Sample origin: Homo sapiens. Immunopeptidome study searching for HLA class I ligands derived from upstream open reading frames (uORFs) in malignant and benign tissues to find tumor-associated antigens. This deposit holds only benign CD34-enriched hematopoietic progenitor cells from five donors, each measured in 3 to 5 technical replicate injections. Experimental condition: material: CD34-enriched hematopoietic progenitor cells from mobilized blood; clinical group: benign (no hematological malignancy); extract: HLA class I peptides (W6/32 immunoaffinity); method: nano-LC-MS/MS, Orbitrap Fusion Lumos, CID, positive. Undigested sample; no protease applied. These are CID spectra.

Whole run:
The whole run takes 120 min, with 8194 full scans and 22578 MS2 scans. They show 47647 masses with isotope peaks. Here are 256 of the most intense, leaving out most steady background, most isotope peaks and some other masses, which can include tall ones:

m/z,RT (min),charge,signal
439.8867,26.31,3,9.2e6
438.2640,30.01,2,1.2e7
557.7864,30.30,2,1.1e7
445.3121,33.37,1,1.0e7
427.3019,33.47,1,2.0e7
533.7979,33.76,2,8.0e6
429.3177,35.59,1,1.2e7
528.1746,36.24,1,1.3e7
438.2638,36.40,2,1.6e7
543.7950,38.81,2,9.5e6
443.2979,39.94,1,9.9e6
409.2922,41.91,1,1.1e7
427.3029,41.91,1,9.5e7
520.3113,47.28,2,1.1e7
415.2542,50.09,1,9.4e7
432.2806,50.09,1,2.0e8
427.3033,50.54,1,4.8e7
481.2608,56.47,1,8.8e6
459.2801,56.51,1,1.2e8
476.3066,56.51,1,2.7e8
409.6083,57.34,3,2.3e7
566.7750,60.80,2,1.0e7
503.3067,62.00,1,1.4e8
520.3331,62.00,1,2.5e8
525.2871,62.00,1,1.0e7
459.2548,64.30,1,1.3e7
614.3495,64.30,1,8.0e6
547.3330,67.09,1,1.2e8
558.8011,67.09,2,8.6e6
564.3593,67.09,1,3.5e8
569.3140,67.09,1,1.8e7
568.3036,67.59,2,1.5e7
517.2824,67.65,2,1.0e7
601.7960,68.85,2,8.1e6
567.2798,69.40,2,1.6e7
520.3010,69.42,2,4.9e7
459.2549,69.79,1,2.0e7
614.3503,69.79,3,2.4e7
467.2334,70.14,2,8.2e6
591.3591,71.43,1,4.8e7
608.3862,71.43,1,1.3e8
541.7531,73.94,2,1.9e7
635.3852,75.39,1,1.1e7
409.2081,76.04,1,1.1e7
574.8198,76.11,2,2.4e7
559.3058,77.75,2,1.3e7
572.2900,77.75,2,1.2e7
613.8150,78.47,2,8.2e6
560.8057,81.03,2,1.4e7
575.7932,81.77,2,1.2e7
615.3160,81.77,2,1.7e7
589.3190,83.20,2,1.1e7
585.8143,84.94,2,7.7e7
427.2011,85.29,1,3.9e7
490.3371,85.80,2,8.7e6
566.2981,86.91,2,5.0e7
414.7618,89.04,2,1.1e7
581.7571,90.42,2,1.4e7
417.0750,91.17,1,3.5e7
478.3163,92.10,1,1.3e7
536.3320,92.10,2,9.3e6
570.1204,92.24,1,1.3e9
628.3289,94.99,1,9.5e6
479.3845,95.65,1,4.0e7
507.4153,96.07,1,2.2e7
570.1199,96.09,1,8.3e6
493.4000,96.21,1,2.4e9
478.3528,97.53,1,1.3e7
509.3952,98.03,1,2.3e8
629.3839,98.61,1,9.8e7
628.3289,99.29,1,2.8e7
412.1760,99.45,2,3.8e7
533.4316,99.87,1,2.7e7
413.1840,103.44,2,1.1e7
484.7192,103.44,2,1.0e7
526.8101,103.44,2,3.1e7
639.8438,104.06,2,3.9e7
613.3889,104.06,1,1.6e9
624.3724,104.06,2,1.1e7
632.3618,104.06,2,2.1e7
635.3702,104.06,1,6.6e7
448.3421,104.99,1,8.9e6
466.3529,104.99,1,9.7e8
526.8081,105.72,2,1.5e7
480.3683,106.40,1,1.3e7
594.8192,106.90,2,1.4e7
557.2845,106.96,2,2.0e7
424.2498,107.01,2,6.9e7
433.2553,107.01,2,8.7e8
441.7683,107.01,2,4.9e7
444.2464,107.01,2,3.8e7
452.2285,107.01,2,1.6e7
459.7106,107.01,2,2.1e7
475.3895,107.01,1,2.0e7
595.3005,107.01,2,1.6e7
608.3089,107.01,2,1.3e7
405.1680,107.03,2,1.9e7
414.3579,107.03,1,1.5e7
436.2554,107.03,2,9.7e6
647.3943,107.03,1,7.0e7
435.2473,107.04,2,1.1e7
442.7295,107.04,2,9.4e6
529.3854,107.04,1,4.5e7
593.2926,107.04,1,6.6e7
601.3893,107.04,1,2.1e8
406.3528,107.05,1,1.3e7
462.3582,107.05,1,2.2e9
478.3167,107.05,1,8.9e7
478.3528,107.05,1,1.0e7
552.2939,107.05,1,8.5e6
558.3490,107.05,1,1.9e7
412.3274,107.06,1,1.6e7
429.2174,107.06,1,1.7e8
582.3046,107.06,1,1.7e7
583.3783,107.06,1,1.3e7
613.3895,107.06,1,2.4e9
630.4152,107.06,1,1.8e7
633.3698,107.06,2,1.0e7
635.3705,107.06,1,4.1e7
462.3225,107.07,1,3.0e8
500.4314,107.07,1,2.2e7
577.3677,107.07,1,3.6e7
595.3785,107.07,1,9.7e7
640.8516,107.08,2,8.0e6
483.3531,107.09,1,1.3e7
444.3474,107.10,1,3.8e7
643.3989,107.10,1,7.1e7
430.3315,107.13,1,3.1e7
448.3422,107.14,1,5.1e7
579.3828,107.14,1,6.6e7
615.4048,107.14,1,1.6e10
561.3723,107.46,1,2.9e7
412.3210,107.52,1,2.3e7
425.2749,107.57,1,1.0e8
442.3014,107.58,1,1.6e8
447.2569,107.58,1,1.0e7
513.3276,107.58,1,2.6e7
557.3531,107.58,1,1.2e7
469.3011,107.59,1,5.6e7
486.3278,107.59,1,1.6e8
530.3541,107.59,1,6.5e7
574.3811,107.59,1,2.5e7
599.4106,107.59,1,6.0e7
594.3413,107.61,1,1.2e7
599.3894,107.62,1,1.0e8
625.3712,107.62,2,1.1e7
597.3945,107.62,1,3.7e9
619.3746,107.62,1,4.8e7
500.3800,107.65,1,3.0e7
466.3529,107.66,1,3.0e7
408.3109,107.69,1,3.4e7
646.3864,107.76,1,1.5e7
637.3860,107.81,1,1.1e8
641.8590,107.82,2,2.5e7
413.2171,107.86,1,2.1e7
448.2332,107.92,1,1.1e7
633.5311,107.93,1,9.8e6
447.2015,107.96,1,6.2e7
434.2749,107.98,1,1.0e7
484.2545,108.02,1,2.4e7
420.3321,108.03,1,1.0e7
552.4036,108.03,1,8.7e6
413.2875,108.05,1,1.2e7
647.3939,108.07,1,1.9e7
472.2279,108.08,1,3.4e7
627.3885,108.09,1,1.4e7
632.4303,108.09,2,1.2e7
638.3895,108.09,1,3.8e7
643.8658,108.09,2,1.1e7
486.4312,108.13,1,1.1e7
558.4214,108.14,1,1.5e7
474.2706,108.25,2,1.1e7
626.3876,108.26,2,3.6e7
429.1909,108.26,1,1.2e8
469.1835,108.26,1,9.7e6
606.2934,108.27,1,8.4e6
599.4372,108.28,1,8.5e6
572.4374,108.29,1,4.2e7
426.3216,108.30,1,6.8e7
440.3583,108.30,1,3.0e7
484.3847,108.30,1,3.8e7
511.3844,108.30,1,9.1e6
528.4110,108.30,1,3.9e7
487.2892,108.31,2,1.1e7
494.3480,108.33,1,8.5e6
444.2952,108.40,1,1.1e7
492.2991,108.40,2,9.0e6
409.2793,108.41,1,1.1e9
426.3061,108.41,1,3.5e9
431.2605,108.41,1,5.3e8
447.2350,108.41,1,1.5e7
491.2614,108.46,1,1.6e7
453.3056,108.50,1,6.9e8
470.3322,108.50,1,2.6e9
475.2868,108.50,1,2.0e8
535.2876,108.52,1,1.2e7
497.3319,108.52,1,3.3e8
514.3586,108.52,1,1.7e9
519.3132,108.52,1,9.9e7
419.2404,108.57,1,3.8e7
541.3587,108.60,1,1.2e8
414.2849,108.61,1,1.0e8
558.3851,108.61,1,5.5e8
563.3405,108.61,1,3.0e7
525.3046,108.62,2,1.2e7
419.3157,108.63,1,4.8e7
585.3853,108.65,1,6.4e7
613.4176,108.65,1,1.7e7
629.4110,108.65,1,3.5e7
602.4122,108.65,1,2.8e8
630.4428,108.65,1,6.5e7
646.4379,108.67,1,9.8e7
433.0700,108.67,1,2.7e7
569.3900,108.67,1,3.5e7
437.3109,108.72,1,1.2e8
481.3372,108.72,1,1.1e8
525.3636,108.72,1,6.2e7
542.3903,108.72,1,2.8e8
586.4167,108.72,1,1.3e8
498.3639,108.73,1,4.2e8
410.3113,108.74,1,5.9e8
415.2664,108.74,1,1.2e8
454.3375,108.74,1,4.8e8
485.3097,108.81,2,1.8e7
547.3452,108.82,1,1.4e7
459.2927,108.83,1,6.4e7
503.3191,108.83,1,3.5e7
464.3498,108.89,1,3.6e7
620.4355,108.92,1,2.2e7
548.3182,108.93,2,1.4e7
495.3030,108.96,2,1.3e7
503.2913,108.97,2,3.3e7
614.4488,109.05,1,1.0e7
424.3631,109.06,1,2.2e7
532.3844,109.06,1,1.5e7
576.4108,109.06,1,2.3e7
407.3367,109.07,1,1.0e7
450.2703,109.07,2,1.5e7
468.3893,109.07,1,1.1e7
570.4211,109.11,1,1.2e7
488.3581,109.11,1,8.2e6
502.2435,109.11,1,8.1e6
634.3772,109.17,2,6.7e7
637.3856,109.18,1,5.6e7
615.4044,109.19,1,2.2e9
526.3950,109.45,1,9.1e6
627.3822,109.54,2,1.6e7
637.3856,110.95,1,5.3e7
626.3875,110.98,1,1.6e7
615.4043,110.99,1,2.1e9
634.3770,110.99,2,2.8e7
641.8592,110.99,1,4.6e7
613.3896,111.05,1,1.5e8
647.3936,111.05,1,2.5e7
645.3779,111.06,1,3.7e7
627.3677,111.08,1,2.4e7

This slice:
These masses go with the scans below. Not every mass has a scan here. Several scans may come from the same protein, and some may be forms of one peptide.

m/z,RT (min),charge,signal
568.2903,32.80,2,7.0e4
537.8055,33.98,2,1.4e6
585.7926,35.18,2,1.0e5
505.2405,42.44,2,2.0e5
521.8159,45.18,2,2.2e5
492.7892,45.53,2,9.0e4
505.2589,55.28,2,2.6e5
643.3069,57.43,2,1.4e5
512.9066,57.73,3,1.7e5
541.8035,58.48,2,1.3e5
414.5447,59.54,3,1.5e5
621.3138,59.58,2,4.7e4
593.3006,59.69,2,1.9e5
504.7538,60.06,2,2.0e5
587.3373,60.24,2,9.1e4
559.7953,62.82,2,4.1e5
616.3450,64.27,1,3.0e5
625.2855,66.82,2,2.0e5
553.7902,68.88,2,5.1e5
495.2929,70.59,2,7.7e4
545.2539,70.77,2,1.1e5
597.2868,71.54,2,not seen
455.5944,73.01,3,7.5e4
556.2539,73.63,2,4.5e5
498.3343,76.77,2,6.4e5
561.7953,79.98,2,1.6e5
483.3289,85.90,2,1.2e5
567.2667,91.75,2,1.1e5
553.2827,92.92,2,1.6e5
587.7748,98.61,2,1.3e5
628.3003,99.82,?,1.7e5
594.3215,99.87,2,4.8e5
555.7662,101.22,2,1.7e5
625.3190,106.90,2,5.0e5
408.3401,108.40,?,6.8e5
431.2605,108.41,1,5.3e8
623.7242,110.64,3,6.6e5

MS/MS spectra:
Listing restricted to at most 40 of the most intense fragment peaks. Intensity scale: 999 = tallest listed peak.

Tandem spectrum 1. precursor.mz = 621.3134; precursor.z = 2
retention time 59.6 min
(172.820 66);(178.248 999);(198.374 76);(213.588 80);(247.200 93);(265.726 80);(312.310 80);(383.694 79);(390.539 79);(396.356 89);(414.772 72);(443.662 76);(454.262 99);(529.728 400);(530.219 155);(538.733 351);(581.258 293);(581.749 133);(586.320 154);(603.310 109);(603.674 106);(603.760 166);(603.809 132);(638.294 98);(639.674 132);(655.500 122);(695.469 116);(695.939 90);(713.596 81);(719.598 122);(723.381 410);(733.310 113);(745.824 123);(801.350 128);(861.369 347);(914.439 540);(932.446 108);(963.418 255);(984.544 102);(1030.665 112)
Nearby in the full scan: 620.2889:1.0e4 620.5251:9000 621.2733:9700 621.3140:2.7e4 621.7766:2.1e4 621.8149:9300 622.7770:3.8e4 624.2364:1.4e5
Fragment annotation: 586.320 -> y4, 723.381 -> y5 +H, 932.446 -> b7, 638.294 -> b5-H2O, 801.350 -> b6-H2O, 914.439 -> b7-H2O
Leading candidate: EEFIHYLKY (fairly high, 90%)
Protein: Condensin complex subunit 3 (NCAPG, Q9BPX3)

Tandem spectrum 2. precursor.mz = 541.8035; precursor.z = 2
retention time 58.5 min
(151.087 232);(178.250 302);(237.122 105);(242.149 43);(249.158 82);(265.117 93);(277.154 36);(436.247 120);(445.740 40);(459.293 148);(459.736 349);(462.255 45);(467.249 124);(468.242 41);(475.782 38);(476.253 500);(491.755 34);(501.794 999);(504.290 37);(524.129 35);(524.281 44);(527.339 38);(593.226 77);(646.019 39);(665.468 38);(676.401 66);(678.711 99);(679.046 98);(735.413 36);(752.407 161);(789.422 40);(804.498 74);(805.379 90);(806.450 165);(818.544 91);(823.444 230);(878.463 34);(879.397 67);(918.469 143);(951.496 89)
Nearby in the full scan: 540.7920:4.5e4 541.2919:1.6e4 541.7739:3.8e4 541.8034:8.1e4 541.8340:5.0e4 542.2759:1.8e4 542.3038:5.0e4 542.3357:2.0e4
Fragment annotation: 735.413 -> y6, 806.450 -> y7 +A, 277.154 -> b2 +LY, 504.290 -> b4 +AR, 752.407 -> b6 +FT, 823.444 -> b7 +A, 951.496 -> b8 +Q, 476.253 -> b8 2+, 242.149 -> y2-H2O, 789.422 -> y7-NH3, 467.249 -> b8-H2O 2+, 249.158 -> a2
Leading candidate: LYARFTAQI (high, 99%)
Protein: Menin (MEN1, O00255)

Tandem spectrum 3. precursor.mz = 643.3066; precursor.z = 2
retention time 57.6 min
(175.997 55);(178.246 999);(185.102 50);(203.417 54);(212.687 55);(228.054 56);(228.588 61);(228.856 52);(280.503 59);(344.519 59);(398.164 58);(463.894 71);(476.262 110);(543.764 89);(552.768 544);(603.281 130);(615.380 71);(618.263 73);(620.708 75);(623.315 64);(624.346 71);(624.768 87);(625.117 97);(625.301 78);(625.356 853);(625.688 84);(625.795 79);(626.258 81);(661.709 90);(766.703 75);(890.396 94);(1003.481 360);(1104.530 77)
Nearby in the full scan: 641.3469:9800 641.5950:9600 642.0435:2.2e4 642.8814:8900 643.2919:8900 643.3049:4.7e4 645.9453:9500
Fragment annotation: 890.396 -> b7, 1003.481 -> b8 +L, 1104.530 -> b9 +T, 552.768 -> b9 2+, 543.764 -> b9-H2O 2+
Leading candidate: RETESTWLTY (fairly high, 90%)
Protein: Brain and acute leukemia cytoplasmic protein (BAALC, Q8WXS3)

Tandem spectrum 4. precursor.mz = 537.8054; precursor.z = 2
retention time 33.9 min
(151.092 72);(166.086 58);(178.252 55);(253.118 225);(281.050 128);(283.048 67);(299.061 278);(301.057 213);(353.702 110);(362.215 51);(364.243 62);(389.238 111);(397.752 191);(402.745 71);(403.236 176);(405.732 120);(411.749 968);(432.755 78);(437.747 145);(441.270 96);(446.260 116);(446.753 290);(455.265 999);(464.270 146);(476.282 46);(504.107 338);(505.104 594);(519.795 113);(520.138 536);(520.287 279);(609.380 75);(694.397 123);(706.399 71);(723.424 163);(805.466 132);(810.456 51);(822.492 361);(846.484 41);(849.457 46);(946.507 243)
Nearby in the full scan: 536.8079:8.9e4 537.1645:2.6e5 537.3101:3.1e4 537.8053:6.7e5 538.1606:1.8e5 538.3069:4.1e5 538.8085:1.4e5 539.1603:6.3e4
Fragment annotation: 166.086 -> y1 +F, 253.118 -> y2 +S, 849.457 -> y7, 946.507 -> y8 +P, 609.380 -> b5, 723.424 -> b6 +N, 362.215 -> b6 2+, 822.492 -> b7 +V, 411.749 -> b7 2+, 455.265 -> b8 2+ +S, 364.243 -> b3-H2O, 706.399 -> b6-NH3, 353.702 -> b6-NH3 2+, 805.466 -> b7-NH3, 402.745 -> b7-H2O 2+, 403.236 -> b7-NH3 2+, 446.260 -> b8-H2O 2+, 446.753 -> b8-NH3 2+, 694.397 -> internal PRNLNV
Leading candidate: KPRNLNVSF (high, 99%)
Protein: Plexin-D1 (PLXND1, Q9Y4D7)

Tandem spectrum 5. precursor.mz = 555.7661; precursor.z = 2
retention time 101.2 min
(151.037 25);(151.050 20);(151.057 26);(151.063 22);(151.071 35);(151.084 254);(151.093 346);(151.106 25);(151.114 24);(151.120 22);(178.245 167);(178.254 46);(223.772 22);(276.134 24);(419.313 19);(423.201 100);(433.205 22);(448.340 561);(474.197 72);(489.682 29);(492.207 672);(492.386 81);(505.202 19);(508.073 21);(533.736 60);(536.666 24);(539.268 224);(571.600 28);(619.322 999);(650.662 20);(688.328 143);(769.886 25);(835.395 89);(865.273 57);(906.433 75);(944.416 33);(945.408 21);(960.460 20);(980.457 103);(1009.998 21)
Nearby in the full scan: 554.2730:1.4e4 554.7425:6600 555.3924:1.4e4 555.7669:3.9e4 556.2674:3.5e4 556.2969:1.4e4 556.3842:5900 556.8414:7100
Fragment annotation: 276.134 -> y2 +AW, 423.201 -> y3 +F, 619.322 -> y5 +PV, 492.207 -> b5, 688.328 -> b7 +PV, 835.395 -> b8 +F, 906.433 -> b9 +A, 474.197 -> b5-H2O
Leading candidate: AESGFPVFAW (fairly high, 90%)
Protein: Adenosylhomocysteinase 3 (AHCYL2, Q96HN2)

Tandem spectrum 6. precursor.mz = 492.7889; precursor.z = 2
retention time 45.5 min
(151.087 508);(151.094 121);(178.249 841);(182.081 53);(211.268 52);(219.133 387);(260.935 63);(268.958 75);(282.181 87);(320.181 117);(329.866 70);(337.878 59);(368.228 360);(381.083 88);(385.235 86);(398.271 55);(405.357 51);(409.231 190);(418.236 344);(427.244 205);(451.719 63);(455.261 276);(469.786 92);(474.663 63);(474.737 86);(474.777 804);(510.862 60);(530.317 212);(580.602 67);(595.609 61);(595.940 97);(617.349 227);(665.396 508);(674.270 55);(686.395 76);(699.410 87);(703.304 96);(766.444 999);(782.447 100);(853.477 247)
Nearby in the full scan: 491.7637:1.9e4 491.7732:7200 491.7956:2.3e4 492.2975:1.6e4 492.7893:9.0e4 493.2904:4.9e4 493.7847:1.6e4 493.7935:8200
Fragment annotation: 219.133 -> y2 +SL, 320.181 -> y3 +T, 530.317 -> y5 +PL, 617.349 -> y6 +S, 368.228 -> b4, 455.261 -> b5 +S, 665.396 -> b7 +PL, 766.444 -> b8 +T, 853.477 -> b9 +S, 427.244 -> b9 2+, 418.236 -> b9-H2O 2+
Leading candidate: KPAASPLTSL (high, 99%)
Protein: La-related protein 4B (LARP4B, Q92615)

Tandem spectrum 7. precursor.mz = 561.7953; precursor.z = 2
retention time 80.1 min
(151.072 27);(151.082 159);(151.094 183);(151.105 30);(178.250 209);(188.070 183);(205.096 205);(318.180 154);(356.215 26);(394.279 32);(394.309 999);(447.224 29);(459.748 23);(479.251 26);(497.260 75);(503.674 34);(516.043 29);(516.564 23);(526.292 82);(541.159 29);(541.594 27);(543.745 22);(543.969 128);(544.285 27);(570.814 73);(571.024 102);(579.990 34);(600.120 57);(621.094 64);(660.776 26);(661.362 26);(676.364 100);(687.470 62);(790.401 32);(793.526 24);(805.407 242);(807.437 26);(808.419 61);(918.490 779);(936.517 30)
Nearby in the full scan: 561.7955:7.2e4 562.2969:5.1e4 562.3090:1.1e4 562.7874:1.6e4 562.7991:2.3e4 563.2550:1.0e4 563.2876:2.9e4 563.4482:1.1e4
Fragment annotation: 205.096 -> y1 +W, 318.180 -> y2 +I, 447.224 -> y3 +E, 808.419 -> y6 +FTL, 936.517 -> y7 +K, 676.364 -> b6, 805.407 -> b7 +E, 918.490 -> b8 +I, 459.748 -> b8 2+, 356.215 -> internal LEI
Leading candidate: GEKFTLEIW (high, 99%)
Protein: Brefeldin A-inhibited guanine nucleotide-exchange protein 1 (ARFGEF1, Q9Y6D6)

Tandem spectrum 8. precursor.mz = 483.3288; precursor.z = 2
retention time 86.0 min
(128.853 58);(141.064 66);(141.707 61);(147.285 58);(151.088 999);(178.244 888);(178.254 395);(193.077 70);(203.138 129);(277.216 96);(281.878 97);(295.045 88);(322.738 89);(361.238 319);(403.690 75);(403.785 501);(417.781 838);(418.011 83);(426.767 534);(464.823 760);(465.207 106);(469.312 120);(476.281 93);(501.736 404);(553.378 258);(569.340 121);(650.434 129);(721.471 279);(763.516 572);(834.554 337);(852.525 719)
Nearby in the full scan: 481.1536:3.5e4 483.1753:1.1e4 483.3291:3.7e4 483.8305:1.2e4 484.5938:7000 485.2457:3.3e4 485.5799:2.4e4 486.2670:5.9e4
Fragment annotation: 203.138 -> y2 +AL, 553.378 -> b5, 650.434 -> b6 +P, 763.516 -> b7 +L, 834.554 -> b8 +A, 417.781 -> b8 2+
Leading candidate: LVRALPLAL (medium, 70%); alternatively LPRLGLLAL (very low, 20%); alternatively LLRPVALAL (very low, 5%)
Protein: Thymidine phosphorylase (TYMP, P19971), if the peptide is right

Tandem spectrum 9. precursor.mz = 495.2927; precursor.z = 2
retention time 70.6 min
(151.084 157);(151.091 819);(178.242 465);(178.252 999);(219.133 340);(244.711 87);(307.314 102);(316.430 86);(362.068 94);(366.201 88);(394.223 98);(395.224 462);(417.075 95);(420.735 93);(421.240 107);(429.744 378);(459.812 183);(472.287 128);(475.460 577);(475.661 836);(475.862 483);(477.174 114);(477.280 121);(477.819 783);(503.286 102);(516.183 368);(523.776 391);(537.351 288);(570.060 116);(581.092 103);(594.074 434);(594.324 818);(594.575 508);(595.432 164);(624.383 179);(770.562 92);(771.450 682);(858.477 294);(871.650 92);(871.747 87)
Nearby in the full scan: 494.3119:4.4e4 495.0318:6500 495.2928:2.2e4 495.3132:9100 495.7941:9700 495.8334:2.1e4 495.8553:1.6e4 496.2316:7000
Fragment annotation: 219.133 -> y2 +SL, 366.201 -> y3 +F, 537.351 -> b5, 624.383 -> b6 +S, 771.450 -> b7 +F, 858.477 -> b8 +S, 429.744 -> b8 2+, 151.084 -> b2-H2O, 420.735 -> b8-H2O 2+
Leading candidate: APRVLSFSL (high, 99%)
Protein: 2'-5'-oligoadenylate synthase 2 (OAS2, P29728)

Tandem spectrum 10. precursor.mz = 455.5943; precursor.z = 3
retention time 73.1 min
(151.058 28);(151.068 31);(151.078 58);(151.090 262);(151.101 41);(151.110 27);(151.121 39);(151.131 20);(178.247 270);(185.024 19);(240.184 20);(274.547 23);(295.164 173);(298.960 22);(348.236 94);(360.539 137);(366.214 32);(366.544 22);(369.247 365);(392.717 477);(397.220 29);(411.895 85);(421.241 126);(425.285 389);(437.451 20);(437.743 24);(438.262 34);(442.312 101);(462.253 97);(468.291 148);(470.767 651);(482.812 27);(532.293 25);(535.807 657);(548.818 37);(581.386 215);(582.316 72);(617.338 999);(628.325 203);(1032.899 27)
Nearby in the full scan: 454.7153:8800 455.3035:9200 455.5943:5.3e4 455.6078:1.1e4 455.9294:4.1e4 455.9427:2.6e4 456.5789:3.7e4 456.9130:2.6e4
Fragment annotation: none
Leading candidate: not identified

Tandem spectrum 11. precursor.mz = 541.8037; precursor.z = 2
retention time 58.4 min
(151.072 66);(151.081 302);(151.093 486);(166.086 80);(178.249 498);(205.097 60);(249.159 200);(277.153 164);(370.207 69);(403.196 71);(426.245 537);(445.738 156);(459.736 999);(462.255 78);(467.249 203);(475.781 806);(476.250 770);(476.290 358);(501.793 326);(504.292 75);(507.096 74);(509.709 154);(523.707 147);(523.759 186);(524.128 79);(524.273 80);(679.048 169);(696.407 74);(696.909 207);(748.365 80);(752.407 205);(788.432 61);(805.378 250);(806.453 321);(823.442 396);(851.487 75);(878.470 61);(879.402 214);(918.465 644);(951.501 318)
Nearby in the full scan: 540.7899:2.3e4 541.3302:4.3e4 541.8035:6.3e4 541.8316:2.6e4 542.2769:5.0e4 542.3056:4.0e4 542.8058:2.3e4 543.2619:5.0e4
The same precursor as scan 2 and at about the same time. The peaks in common include scan 2's b2, b4, b6, b7, b8, b8 2+ and y7.
Fragment annotation: 806.453 -> y7, 277.153 -> b2 +LY, 504.292 -> b4 +AR, 752.407 -> b6 +FT, 823.442 -> b7 +A, 951.501 -> b8 +Q, 476.250 -> b8 2+, 788.432 -> y7-H2O, 467.249 -> b8-H2O 2+, 249.159 -> a2
Leading candidate: LYARFTAQI (high, 99%)
Protein: Menin (MEN1, O00255)

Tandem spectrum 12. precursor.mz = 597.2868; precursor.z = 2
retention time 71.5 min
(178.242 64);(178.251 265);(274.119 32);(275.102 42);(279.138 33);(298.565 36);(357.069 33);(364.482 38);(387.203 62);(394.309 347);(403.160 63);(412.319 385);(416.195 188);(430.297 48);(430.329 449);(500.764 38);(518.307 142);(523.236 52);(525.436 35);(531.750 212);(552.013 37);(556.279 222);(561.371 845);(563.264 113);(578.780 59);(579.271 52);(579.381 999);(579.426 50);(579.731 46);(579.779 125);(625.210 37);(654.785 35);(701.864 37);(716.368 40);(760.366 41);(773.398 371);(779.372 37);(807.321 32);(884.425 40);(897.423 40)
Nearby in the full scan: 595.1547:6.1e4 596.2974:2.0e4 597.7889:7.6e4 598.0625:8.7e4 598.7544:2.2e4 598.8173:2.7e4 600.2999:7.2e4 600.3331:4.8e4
Fragment annotation: 279.138 -> y2 +M[Oxidation]L, 416.195 -> y3 +H, 563.264 -> y4 +F, 773.398 -> y6 +PL, 387.203 -> y6 2+, 884.425 -> y7-H2O, 274.119 -> b2-H2O, 275.102 -> b2-NH3, 403.160 -> b3-H2O, 760.366 -> b6-H2O, 897.423 -> b7-H2O
Leading candidate: QYEPLFHM[Oxidation]L (high, 99%)
Protein: Phosphatidylinositol 4,5-bisphosphate 3-kinase catalytic subunit delta isoform (PIK3CD, O00329)

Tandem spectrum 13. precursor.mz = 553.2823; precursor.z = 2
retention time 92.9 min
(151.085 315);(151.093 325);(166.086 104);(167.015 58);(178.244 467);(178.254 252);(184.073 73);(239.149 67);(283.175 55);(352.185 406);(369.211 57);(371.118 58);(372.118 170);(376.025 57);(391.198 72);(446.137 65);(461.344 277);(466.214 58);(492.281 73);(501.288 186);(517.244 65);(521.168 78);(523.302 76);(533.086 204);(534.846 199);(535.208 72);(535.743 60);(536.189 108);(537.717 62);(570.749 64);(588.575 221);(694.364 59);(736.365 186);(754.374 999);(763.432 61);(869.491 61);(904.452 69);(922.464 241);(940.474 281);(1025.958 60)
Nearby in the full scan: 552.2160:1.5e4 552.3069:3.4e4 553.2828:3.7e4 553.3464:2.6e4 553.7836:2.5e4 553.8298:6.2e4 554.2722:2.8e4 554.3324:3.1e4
Fragment annotation: 166.086 -> y1 +F, 352.185 -> y3 +SV, 391.198 -> b3 +NYI, 754.374 -> b6 +YSI, 940.474 -> b8 +SV, 736.365 -> b6-H2O, 922.464 -> b8-H2O
Leading candidate: NYIYSISVF (fairly high, 90%)
Protein: Phospholipase A-2-activating protein (PLAA, Q9Y263)

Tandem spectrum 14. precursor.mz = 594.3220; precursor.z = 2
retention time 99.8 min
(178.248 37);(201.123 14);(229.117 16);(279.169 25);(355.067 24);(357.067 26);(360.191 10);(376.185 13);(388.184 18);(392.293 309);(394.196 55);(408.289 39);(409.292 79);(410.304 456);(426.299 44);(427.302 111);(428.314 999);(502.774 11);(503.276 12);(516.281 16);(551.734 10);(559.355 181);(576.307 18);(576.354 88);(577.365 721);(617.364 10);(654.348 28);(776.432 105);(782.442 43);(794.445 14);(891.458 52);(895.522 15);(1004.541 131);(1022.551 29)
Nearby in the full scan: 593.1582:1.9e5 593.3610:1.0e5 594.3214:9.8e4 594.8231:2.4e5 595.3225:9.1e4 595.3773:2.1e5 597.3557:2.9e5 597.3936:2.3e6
Fragment annotation: 279.169 -> y2 +LF, 394.196 -> y3 +D, 654.348 -> y5 +FL, 782.442 -> y6 +K, 895.522 -> y7 +I, 794.445 -> b6, 1022.551 -> b8 +DL, 376.185 -> y3-H2O, 388.184 -> b3-H2O, 516.281 -> b4-H2O, 776.432 -> b6-H2O, 891.458 -> b7-H2O, 1004.541 -> b8-H2O, 502.774 -> b8-H2O 2+, 503.276 -> b8-H2O 2+ isotope
Leading candidate: EYIKFLDLF (high, 99%)
Protein: Ciliogenesis and planar polarity effector 1 (CPLANE1, Q9H799)

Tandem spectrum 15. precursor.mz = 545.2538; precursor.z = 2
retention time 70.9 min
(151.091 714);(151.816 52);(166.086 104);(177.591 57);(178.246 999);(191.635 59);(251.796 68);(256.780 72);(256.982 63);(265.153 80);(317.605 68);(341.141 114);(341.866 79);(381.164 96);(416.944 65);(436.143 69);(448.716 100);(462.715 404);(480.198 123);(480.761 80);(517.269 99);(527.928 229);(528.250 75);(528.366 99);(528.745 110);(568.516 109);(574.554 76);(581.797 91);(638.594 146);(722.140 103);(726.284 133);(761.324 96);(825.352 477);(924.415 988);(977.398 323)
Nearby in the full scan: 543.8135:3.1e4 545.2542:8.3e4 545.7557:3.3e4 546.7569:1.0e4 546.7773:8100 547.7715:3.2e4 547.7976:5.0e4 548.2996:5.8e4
Fragment annotation: 166.086 -> y1 +F, 265.153 -> y2 +V, 726.284 -> b6, 825.352 -> b7 +V, 924.415 -> b8 +V, 462.715 -> b8 2+
Leading candidate: SEDHAWVVF (fairly high, 90%)
Protein: Menin (MEN1, O00255)

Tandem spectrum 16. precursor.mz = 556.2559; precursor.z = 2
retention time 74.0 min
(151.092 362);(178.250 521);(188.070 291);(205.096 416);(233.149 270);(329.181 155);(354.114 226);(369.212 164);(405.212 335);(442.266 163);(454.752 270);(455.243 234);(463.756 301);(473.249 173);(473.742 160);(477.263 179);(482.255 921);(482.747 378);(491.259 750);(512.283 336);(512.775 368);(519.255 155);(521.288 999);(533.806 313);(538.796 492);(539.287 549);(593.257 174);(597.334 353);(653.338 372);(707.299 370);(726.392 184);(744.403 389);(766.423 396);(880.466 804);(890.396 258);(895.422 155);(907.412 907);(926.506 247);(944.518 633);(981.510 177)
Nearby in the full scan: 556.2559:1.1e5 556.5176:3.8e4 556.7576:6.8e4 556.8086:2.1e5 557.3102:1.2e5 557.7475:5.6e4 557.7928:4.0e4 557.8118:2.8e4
Fragment annotation: 205.096 -> y1 +W, 405.212 -> y3 +SI, 519.255 -> y4 +N, 593.257 -> b5, 707.299 -> b6 +N, 907.412 -> b8 +SI, 890.396 -> b8-NH3
Leading candidate: TESQFNSIW (fairly high, 90%)
Protein: E3 ubiquitin-protein ligase DZIP3 (DZIP3, Q86Y13)
Likely co-fragmented peptide: APSLFHLNTL, charge 2, m/z 556.81; its peaks: 233.149 -> y2, 369.212 -> b4, 597.334 -> y5, 653.338 -> b6, 744.403 -> y6, 766.423 -> b7, 880.466 -> b8, 944.518 -> y8, 981.510 -> b9

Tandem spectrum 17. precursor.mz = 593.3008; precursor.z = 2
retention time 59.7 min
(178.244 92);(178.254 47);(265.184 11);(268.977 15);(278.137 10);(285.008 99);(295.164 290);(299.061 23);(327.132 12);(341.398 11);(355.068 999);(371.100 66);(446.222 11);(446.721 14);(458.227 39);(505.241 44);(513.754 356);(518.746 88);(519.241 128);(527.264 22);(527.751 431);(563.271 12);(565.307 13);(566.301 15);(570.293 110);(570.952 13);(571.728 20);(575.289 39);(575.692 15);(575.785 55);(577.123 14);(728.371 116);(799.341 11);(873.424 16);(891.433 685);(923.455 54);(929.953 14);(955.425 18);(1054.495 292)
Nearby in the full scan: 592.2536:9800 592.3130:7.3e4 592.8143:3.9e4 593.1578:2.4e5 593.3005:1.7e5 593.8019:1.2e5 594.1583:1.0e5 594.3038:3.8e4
Fragment annotation: 295.164 -> y2 +YL, 458.227 -> y3 +Y, 923.455 -> y7, 728.371 -> b6, 891.433 -> b7 +Y, 446.222 -> b7 2+, 1054.495 -> b8 +Y, 527.751 -> b8 2+, 873.424 -> b7-H2O, 518.746 -> b8-H2O 2+, 519.241 -> b8-NH3 2+, 327.132 -> internal YY
Leading candidate: VYTHNLYYL (high, 99%)
Protein: KIF-binding protein (KIFBP, Q96EK5)

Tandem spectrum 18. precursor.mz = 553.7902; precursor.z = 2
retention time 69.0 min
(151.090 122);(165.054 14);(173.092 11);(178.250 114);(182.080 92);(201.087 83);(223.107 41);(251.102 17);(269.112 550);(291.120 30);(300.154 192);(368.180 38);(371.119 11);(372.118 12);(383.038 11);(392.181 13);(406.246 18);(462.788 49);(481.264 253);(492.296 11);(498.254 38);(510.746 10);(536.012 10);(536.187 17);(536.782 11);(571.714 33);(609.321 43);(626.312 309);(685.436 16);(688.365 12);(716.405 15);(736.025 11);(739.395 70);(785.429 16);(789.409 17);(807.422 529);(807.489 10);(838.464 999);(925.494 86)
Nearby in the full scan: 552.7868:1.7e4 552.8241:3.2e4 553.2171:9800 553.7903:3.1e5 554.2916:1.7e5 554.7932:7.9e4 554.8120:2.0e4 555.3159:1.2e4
Fragment annotation: 182.080 -> y1 +Y, 269.112 -> y2 +S, 368.180 -> y3 +V, 481.264 -> y4 +L, 609.321 -> y5 +Q, 807.422 -> y7 +PT, 201.087 -> b2 +AE, 300.154 -> b3 +V, 498.254 -> b5 +PT, 626.312 -> b6 +Q, 739.395 -> b7 +L, 838.464 -> b8 +V, 925.494 -> b9 +S, 251.102 -> y2-H2O, 789.409 -> y7-H2O, 173.092 -> a2
Leading candidate: AEVPTQLVSY (high, 99%)
Protein: Copine-1 (CPNE1, Q99829)

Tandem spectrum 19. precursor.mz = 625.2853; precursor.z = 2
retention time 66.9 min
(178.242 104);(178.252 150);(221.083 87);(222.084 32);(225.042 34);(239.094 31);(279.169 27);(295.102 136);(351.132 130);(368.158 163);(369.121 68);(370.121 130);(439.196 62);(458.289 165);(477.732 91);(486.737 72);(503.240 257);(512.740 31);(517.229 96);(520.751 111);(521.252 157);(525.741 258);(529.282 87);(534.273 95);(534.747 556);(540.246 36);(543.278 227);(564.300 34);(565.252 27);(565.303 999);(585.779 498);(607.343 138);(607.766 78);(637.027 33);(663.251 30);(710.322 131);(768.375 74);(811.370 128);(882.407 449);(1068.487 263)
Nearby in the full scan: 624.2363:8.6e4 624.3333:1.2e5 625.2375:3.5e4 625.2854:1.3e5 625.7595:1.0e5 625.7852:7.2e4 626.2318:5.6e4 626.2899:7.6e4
Fragment annotation: 368.158 -> y2 +WY, 439.196 -> y3 +A, 540.246 -> y4 +T, 710.322 -> b5, 811.370 -> b6 +T, 882.407 -> b7 +A, 1068.487 -> b8 +W, 534.747 -> b8 2+, 525.741 -> b8-H2O 2+
Leading candidate: YRNEFTAWY (high, 99%)
Protein: Small integral membrane protein 26 (SMIM26, A0A096LP01)

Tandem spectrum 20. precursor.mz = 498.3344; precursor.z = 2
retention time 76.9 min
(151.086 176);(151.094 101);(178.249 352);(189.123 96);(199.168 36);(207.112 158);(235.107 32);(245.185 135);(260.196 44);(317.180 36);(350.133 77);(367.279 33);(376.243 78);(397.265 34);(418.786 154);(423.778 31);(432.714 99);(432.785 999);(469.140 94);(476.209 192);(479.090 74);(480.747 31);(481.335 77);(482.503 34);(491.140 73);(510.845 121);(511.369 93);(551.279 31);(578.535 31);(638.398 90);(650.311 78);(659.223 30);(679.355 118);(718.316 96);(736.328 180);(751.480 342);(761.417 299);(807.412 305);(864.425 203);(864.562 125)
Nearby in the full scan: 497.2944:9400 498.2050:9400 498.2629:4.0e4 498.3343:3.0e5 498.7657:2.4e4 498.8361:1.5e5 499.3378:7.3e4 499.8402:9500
Fragment annotation: 245.185 -> y2 +LL, 638.398 -> b6, 751.480 -> b7 +L, 376.243 -> b7 2+, 864.562 -> b8 +L, 432.785 -> b8 2+, 151.086 -> b2-H2O, 423.778 -> b8-H2O 2+
Leading candidate: APRTVLLLL (low, 60%); alternatively something unlisted (low, 40%)
Protein: HLA class I histocompatibility antigen, B alpha chain (HLA-B, P01889), if the peptide is right

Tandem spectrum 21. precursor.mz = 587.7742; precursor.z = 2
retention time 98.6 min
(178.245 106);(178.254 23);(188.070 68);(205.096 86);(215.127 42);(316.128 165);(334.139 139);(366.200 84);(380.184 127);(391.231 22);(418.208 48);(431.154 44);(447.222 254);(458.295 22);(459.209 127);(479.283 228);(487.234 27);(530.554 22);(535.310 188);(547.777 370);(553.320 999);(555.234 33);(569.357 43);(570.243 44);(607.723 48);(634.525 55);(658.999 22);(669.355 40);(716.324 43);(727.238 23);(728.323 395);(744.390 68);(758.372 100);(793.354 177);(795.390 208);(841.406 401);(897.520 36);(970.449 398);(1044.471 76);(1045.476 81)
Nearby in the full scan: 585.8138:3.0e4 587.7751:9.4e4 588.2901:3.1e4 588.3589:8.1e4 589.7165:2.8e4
Fragment annotation: 205.096 -> y1 +W, 334.139 -> y2 +E, 447.222 -> y3 +L, 744.390 -> y6 +PSL, 316.128 -> b2 +WE, 431.154 -> b3 +D, 728.323 -> b6 +PSL, 841.406 -> b7 +L, 970.449 -> b8 +E
Leading candidate: WEDPSLLEW (high, 99%)
Protein: RNA-binding protein 42 (RBM42, Q9BTD8)

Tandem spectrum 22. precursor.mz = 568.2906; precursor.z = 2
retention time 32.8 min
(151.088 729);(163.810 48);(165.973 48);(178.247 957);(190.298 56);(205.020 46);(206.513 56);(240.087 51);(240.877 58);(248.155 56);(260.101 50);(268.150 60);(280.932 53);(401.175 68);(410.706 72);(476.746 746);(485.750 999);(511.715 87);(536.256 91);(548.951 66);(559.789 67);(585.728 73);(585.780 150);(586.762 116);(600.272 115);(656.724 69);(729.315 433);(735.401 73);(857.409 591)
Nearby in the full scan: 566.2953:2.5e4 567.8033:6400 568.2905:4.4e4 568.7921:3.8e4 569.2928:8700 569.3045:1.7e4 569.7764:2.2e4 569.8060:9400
Fragment annotation: 735.401 -> y7, 401.175 -> b3 +RED, 600.272 -> b6 +AGA, 729.315 -> b7 +E, 857.409 -> b8 +K, 485.750 -> b9 2+ +I, 476.746 -> b9-H2O 2+
Leading candidate: REDAGAEKIF (high, 99%)
Protein: Protein unc-45 homolog A (UNC45A, Q9H3U1)

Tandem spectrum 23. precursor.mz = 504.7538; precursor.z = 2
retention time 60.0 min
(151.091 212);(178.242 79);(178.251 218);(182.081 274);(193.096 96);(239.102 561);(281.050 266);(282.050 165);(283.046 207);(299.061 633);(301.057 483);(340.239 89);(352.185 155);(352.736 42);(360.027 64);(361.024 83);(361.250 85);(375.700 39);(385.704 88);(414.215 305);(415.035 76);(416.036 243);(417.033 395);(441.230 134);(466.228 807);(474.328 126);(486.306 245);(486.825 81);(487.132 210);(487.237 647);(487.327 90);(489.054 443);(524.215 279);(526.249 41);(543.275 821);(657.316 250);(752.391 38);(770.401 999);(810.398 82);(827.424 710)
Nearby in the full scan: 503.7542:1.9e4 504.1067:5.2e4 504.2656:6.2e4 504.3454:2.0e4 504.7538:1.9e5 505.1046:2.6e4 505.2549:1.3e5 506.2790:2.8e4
Fragment annotation: 182.081 -> y1 +Y, 239.102 -> y2 +G, 352.185 -> y3 +I, 466.228 -> y4 +N, 543.275 -> b5, 657.316 -> b6 +N, 770.401 -> b7 +I, 827.424 -> b8 +G, 526.249 -> b5-NH3, 752.391 -> b7-H2O, 810.398 -> b8-NH3
Leading candidate: QETAINIGY (high, 99%)
Protein: Probable phospholipid-transporting ATPase IM (ATP8B4, Q8TF62) (or a close relative)

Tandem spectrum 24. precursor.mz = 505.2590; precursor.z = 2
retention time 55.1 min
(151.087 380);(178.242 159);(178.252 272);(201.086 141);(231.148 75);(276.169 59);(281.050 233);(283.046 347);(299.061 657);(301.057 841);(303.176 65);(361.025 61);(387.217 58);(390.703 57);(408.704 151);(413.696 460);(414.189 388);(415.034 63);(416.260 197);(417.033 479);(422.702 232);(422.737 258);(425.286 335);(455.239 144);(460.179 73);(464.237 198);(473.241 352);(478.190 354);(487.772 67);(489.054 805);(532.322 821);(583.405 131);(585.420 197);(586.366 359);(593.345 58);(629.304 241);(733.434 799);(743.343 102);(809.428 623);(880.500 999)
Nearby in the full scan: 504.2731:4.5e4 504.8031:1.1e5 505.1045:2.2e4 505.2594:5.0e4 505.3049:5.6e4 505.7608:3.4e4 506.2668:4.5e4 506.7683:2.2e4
Fragment annotation: 532.322 -> y4, 809.428 -> y7 +GGY, 201.086 -> b2 +AE, 478.190 -> b5 +GGY, 460.179 -> b5-H2O
Leading candidate: AEGGYPLRF (fairly high, 90%)
Protein: Zinc finger protein 510 (ZNF510, Q9Y2H8)
Likely co-fragmented peptide: KFFGLLAGR, charge 2, m/z 504.80; its peaks: 276.169 -> b2, 303.176 -> y3, 416.260 -> y4, 586.366 -> y6, 593.345 -> b5, 733.434 -> y7, 880.500 -> y8

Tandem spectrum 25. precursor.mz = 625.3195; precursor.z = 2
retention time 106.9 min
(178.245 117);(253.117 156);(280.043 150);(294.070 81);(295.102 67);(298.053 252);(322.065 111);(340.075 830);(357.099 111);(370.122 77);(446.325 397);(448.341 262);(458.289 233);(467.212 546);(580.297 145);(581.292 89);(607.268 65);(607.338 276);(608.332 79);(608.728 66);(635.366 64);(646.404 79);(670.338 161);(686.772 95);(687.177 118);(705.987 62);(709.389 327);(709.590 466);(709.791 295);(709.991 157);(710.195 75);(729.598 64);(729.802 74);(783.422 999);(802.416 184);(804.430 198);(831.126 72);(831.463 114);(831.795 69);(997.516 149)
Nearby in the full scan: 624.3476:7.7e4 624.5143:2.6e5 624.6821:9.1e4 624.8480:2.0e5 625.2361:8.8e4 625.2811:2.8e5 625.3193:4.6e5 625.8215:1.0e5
Fragment annotation: 253.117 -> y2 +SF, 467.212 -> y4 +DV, 580.297 -> y5 +L, 670.338 -> b6, 783.422 -> b7 +L, 997.516 -> b9 +DV
Leading candidate: AELQDLLDVSF (fairly high, 90%)
Protein: Lysine-specific demethylase 5B (KDM5B, Q9UGL1)

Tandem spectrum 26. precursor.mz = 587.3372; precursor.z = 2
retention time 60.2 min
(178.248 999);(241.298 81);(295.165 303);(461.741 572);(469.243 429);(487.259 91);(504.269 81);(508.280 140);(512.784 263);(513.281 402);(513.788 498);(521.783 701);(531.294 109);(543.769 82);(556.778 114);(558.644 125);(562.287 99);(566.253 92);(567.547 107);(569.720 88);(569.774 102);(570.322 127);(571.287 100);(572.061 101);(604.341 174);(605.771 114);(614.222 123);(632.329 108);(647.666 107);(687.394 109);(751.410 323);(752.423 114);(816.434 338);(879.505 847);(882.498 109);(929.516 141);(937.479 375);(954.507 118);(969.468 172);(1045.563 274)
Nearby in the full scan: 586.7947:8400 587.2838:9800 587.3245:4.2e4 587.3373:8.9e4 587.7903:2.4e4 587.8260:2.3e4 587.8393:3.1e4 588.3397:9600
Fragment annotation: 295.165 -> y2 +YL, 570.322 -> y4 +FK, 882.498 -> y7 +NVV, 1045.563 -> y8 +Y, 604.341 -> b5, 751.410 -> b6 +F, 879.505 -> b7 +K, 521.783 -> b8 2+ +Y, 487.259 -> b4-H2O, 512.784 -> b8-H2O 2+, 513.281 -> b8-NH3 2+
Leading candidate: KYNVVFKYL (high, 99%)
Protein: Gamma-tubulin complex component 4 (TUBGCP4, Q9UGJ1)

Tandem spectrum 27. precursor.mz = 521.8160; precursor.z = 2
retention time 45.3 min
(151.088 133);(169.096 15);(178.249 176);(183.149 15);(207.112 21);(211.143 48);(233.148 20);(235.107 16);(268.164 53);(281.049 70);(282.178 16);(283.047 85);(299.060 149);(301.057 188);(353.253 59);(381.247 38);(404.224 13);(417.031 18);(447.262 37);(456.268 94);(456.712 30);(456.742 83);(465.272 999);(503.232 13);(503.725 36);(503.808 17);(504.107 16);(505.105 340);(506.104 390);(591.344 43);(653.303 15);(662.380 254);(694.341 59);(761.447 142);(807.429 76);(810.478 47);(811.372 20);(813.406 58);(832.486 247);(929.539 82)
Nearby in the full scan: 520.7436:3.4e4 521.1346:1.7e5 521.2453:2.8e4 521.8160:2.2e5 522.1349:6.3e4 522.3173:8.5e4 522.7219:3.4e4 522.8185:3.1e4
Fragment annotation: 233.148 -> y2 +TL, 591.344 -> y5 +RTT, 662.380 -> y6 +A, 761.447 -> y7 +V, 832.486 -> y8 +A, 929.539 -> y9 +P, 465.272 -> y9 2+, 211.143 -> b2 +IP, 282.178 -> b3 +A, 381.247 -> b4 +V, 810.478 -> b8, 456.268 -> b9 2+ +T, 447.262 -> b9-H2O 2+, 183.149 -> a2, 353.253 -> a4, 169.096 -> internal PA, 268.164 -> internal PAV
Leading candidate: IPAVARTTTL (high, 99%)
Protein: Probable phospholipid-transporting ATPase IM (ATP8B4, Q8TF62)

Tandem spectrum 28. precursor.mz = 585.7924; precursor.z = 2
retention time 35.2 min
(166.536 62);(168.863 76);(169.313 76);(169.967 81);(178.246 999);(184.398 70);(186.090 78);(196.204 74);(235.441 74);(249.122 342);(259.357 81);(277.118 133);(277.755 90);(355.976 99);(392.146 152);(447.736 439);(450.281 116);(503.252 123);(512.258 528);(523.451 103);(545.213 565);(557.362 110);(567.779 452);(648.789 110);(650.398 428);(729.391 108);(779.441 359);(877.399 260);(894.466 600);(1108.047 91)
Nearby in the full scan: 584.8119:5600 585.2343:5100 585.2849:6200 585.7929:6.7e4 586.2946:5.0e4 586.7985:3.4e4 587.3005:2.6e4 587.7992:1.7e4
Fragment annotation: 450.281 -> y3 +RKF, 650.398 -> y5 +TV, 779.441 -> y6 +E, 894.466 -> y7 +D, 447.736 -> y7 2+, 512.258 -> y8 2+ +E, 277.118 -> b2 +FE, 392.146 -> b3 +D, 877.399 -> b7, 503.252 -> b8 2+ +K, 249.122 -> a2
Leading candidate: FEDETVRKF (high, 99%)
Protein: 2'-5'-oligoadenylate synthase 2 (OAS2, P29728)

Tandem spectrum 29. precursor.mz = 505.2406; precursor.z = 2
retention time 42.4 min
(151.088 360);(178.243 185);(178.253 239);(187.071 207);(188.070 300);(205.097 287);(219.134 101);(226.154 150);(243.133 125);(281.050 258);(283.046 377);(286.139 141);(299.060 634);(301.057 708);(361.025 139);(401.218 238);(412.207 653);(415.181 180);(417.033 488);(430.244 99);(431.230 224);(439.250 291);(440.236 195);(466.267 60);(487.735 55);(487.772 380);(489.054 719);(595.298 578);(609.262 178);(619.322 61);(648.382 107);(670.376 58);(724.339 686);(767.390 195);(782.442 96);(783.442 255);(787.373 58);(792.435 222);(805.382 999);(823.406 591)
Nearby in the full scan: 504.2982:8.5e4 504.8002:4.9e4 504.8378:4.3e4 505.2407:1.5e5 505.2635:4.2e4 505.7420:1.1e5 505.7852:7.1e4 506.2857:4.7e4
Fragment annotation: 205.097 -> y1 +W, 401.218 -> y3 +PV, 595.298 -> y5 +GH, 724.339 -> y6 +E, 823.406 -> y7 +V, 412.207 -> y7 2+, 187.071 -> b2 +GE, 286.139 -> b3 +V, 415.181 -> b4 +E, 609.262 -> b6 +GH, 805.382 -> b8 +PV, 787.373 -> b8-H2O
Leading candidate: GEVEGHPVW (high, 99%)
Protein: Nuclear pore complex protein Nup93 (NUP93, Q8N1F7)

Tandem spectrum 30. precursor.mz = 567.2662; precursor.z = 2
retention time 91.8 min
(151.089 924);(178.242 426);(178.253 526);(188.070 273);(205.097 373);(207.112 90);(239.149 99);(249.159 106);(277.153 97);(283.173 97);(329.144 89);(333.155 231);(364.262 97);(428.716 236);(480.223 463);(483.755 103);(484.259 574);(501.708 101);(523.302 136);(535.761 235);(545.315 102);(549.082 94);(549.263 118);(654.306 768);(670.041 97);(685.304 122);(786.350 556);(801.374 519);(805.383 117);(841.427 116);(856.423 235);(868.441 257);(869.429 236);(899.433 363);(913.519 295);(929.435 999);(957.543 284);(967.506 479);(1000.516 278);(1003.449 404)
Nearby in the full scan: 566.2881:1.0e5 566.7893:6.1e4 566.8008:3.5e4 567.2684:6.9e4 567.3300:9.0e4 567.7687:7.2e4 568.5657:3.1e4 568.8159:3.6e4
Fragment annotation: 205.097 -> y1 +W, 333.155 -> y2 +Q, 480.223 -> y3 +F, 805.383 -> y6 +PDL, 329.144 -> b3 +QEA, 654.306 -> b6 +PDL, 801.374 -> b7 +F, 929.435 -> b8 +Q
Leading candidate: QEAPDLFQW (fairly high, 85%); alternatively IAPDEQFGAW (very low, 5%)
Protein: Protein disulfide isomerase CRELD1 (CRELD1, Q96HD1)

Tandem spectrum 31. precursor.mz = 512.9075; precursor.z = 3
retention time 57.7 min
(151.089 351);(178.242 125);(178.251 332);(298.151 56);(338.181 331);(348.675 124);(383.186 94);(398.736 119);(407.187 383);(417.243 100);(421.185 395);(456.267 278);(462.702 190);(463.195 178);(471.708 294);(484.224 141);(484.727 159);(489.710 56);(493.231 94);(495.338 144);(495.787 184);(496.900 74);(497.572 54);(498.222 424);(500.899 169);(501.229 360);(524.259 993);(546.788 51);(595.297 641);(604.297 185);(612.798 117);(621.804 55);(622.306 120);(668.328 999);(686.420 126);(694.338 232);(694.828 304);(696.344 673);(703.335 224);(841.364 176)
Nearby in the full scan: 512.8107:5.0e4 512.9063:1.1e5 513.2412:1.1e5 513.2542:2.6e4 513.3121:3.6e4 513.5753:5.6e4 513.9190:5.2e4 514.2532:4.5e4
Fragment annotation: 338.181 -> y2 +YR, 524.259 -> y3 +W, 595.297 -> y4 +A, 298.151 -> y4 2+, 696.344 -> y5 +T, 348.675 -> y5 2+, 621.804 -> y9 2+, 703.335 -> y10 2+ +Y, 841.364 -> b6, 421.185 -> b6 2+, 471.708 -> b7 2+ +T, 612.798 -> y9-H2O 2+, 462.702 -> b7-H2O 2+, 463.195 -> b7-NH3 2+, 498.222 -> b8-H2O 2+
Leading candidate: MYRNEFTAWYR (high, 99%)
Protein: Small integral membrane protein 26 (SMIM26, A0A096LP01)

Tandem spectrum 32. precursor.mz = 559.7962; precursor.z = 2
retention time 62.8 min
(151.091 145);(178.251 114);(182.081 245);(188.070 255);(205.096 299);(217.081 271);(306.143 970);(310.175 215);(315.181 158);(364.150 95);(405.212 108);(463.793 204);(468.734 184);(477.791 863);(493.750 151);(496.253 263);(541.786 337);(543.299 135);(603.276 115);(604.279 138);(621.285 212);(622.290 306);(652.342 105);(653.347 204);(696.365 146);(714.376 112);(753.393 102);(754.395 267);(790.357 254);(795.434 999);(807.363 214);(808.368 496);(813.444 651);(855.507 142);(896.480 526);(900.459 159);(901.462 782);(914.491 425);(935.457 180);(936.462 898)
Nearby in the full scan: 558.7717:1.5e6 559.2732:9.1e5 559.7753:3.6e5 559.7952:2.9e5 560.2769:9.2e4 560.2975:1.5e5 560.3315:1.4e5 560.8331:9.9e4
Fragment annotation: 205.096 -> y1 +W, 306.143 -> y2 +T, 405.212 -> y3 +V, 714.376 -> b6, 813.444 -> b7 +V, 914.491 -> b8 +T, 496.253 -> b4-H2O, 696.365 -> b6-H2O, 795.434 -> b7-H2O, 896.480 -> b8-H2O
Leading candidate: EEVRSLVTW (fairly high, 90%)
Protein: Interferon-induced protein with tetratricopeptide repeats 5 (IFIT5, Q13325)
Likely co-fragmented peptide: SEFTGVWKY, charge 2, m/z 558.77; its peaks: 182.081 -> y1, 217.081 -> b2, 310.175 -> y2, 364.150 -> b3, 621.285 -> b6, 652.342 -> y5, 753.393 -> y6, 807.363 -> b7, 900.459 -> y7, 935.457 -> b8

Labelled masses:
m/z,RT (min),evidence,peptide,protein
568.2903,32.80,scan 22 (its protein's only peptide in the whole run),REDAGAEKIF,UNC45A (rests on one peptide)
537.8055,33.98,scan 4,KPRNLNVSF,PLXND1
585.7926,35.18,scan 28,FEDETVRKF,OAS2
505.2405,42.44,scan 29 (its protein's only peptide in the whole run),GEVEGHPVW,NUP93 (rests on one peptide)
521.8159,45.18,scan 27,IPAVARTTTL,ATP8B4
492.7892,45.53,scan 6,KPAASPLTSL,LARP4B
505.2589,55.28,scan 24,AEGGYPLRF,ZNF510
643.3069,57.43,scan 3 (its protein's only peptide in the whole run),RETESTWLTY,BAALC (rests on one peptide)
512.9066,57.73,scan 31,MYRNEFTAWYR,SMIM26
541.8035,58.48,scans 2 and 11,LYARFTAQI,MEN1
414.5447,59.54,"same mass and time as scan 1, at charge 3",EEFIHYLKY,NCAPG
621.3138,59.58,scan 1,EEFIHYLKY,NCAPG
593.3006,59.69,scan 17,VYTHNLYYL,KIFBP
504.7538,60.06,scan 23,QETAINIGY,ATP8B4 (or a close relative)
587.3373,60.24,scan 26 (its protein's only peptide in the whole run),KYNVVFKYL,TUBGCP4 (rests on one peptide)
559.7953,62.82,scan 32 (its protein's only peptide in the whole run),EEVRSLVTW,IFIT5 (rests on one peptide)
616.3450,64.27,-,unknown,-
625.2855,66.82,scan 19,YRNEFTAWY,SMIM26
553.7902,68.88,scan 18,AEVPTQLVSY,CPNE1
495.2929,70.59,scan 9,APRVLSFSL,OAS2
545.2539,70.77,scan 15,SEDHAWVVF,MEN1
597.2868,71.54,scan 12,QYEPLFHM[Oxidation]L,PIK3CD
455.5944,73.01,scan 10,unknown,-
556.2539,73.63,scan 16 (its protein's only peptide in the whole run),TESQFNSIW,DZIP3 (rests on one peptide)
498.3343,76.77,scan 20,APRTVLLLL (uncertain),"HLA-B, if the peptide is right"
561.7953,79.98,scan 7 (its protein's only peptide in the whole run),GEKFTLEIW,ARFGEF1 (rests on one peptide)
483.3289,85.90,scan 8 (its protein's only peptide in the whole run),LVRALPLAL (uncertain),"TYMP, if the peptide is right (rests on one peptide)"
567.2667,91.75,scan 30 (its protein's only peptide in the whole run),QEAPDLFQW,CRELD1 (rests on one peptide)
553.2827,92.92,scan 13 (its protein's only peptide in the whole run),NYIYSISVF,PLAA (rests on one peptide)
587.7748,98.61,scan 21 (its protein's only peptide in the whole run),WEDPSLLEW,RBM42 (rests on one peptide)
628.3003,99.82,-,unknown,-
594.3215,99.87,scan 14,EYIKFLDLF,CPLANE1
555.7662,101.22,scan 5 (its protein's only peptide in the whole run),AESGFPVFAW,AHCYL2 (rests on one peptide)
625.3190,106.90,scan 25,AELQDLLDVSF,KDM5B
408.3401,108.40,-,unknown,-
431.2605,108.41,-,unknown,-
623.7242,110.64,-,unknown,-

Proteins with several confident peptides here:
- Scans 2, 11 and 15: 2 peptides of Menin (MEN1, O00255). These scans cover residues 89-97 and 178-186 of its 610 residues.
- Scans 9 and 28: 2 peptides of 2'-5'-oligoadenylate synthase 2 (OAS2, P29728). These scans cover residues 461-469 and 615-623 of its 719 residues.
- Scans 19 and 31: 2 peptides of Small integral membrane protein 26 (SMIM26, A0A096LP01). These scans cover residues 1-11 of its 95 residues.
- Scans 23 and 27: 2 peptides of Probable phospholipid-transporting ATPase IM (ATP8B4, Q8TF62). These scans cover residues 370-379 and 678-686 of its 1192 residues. 1 of the peptides could also come from a close relative.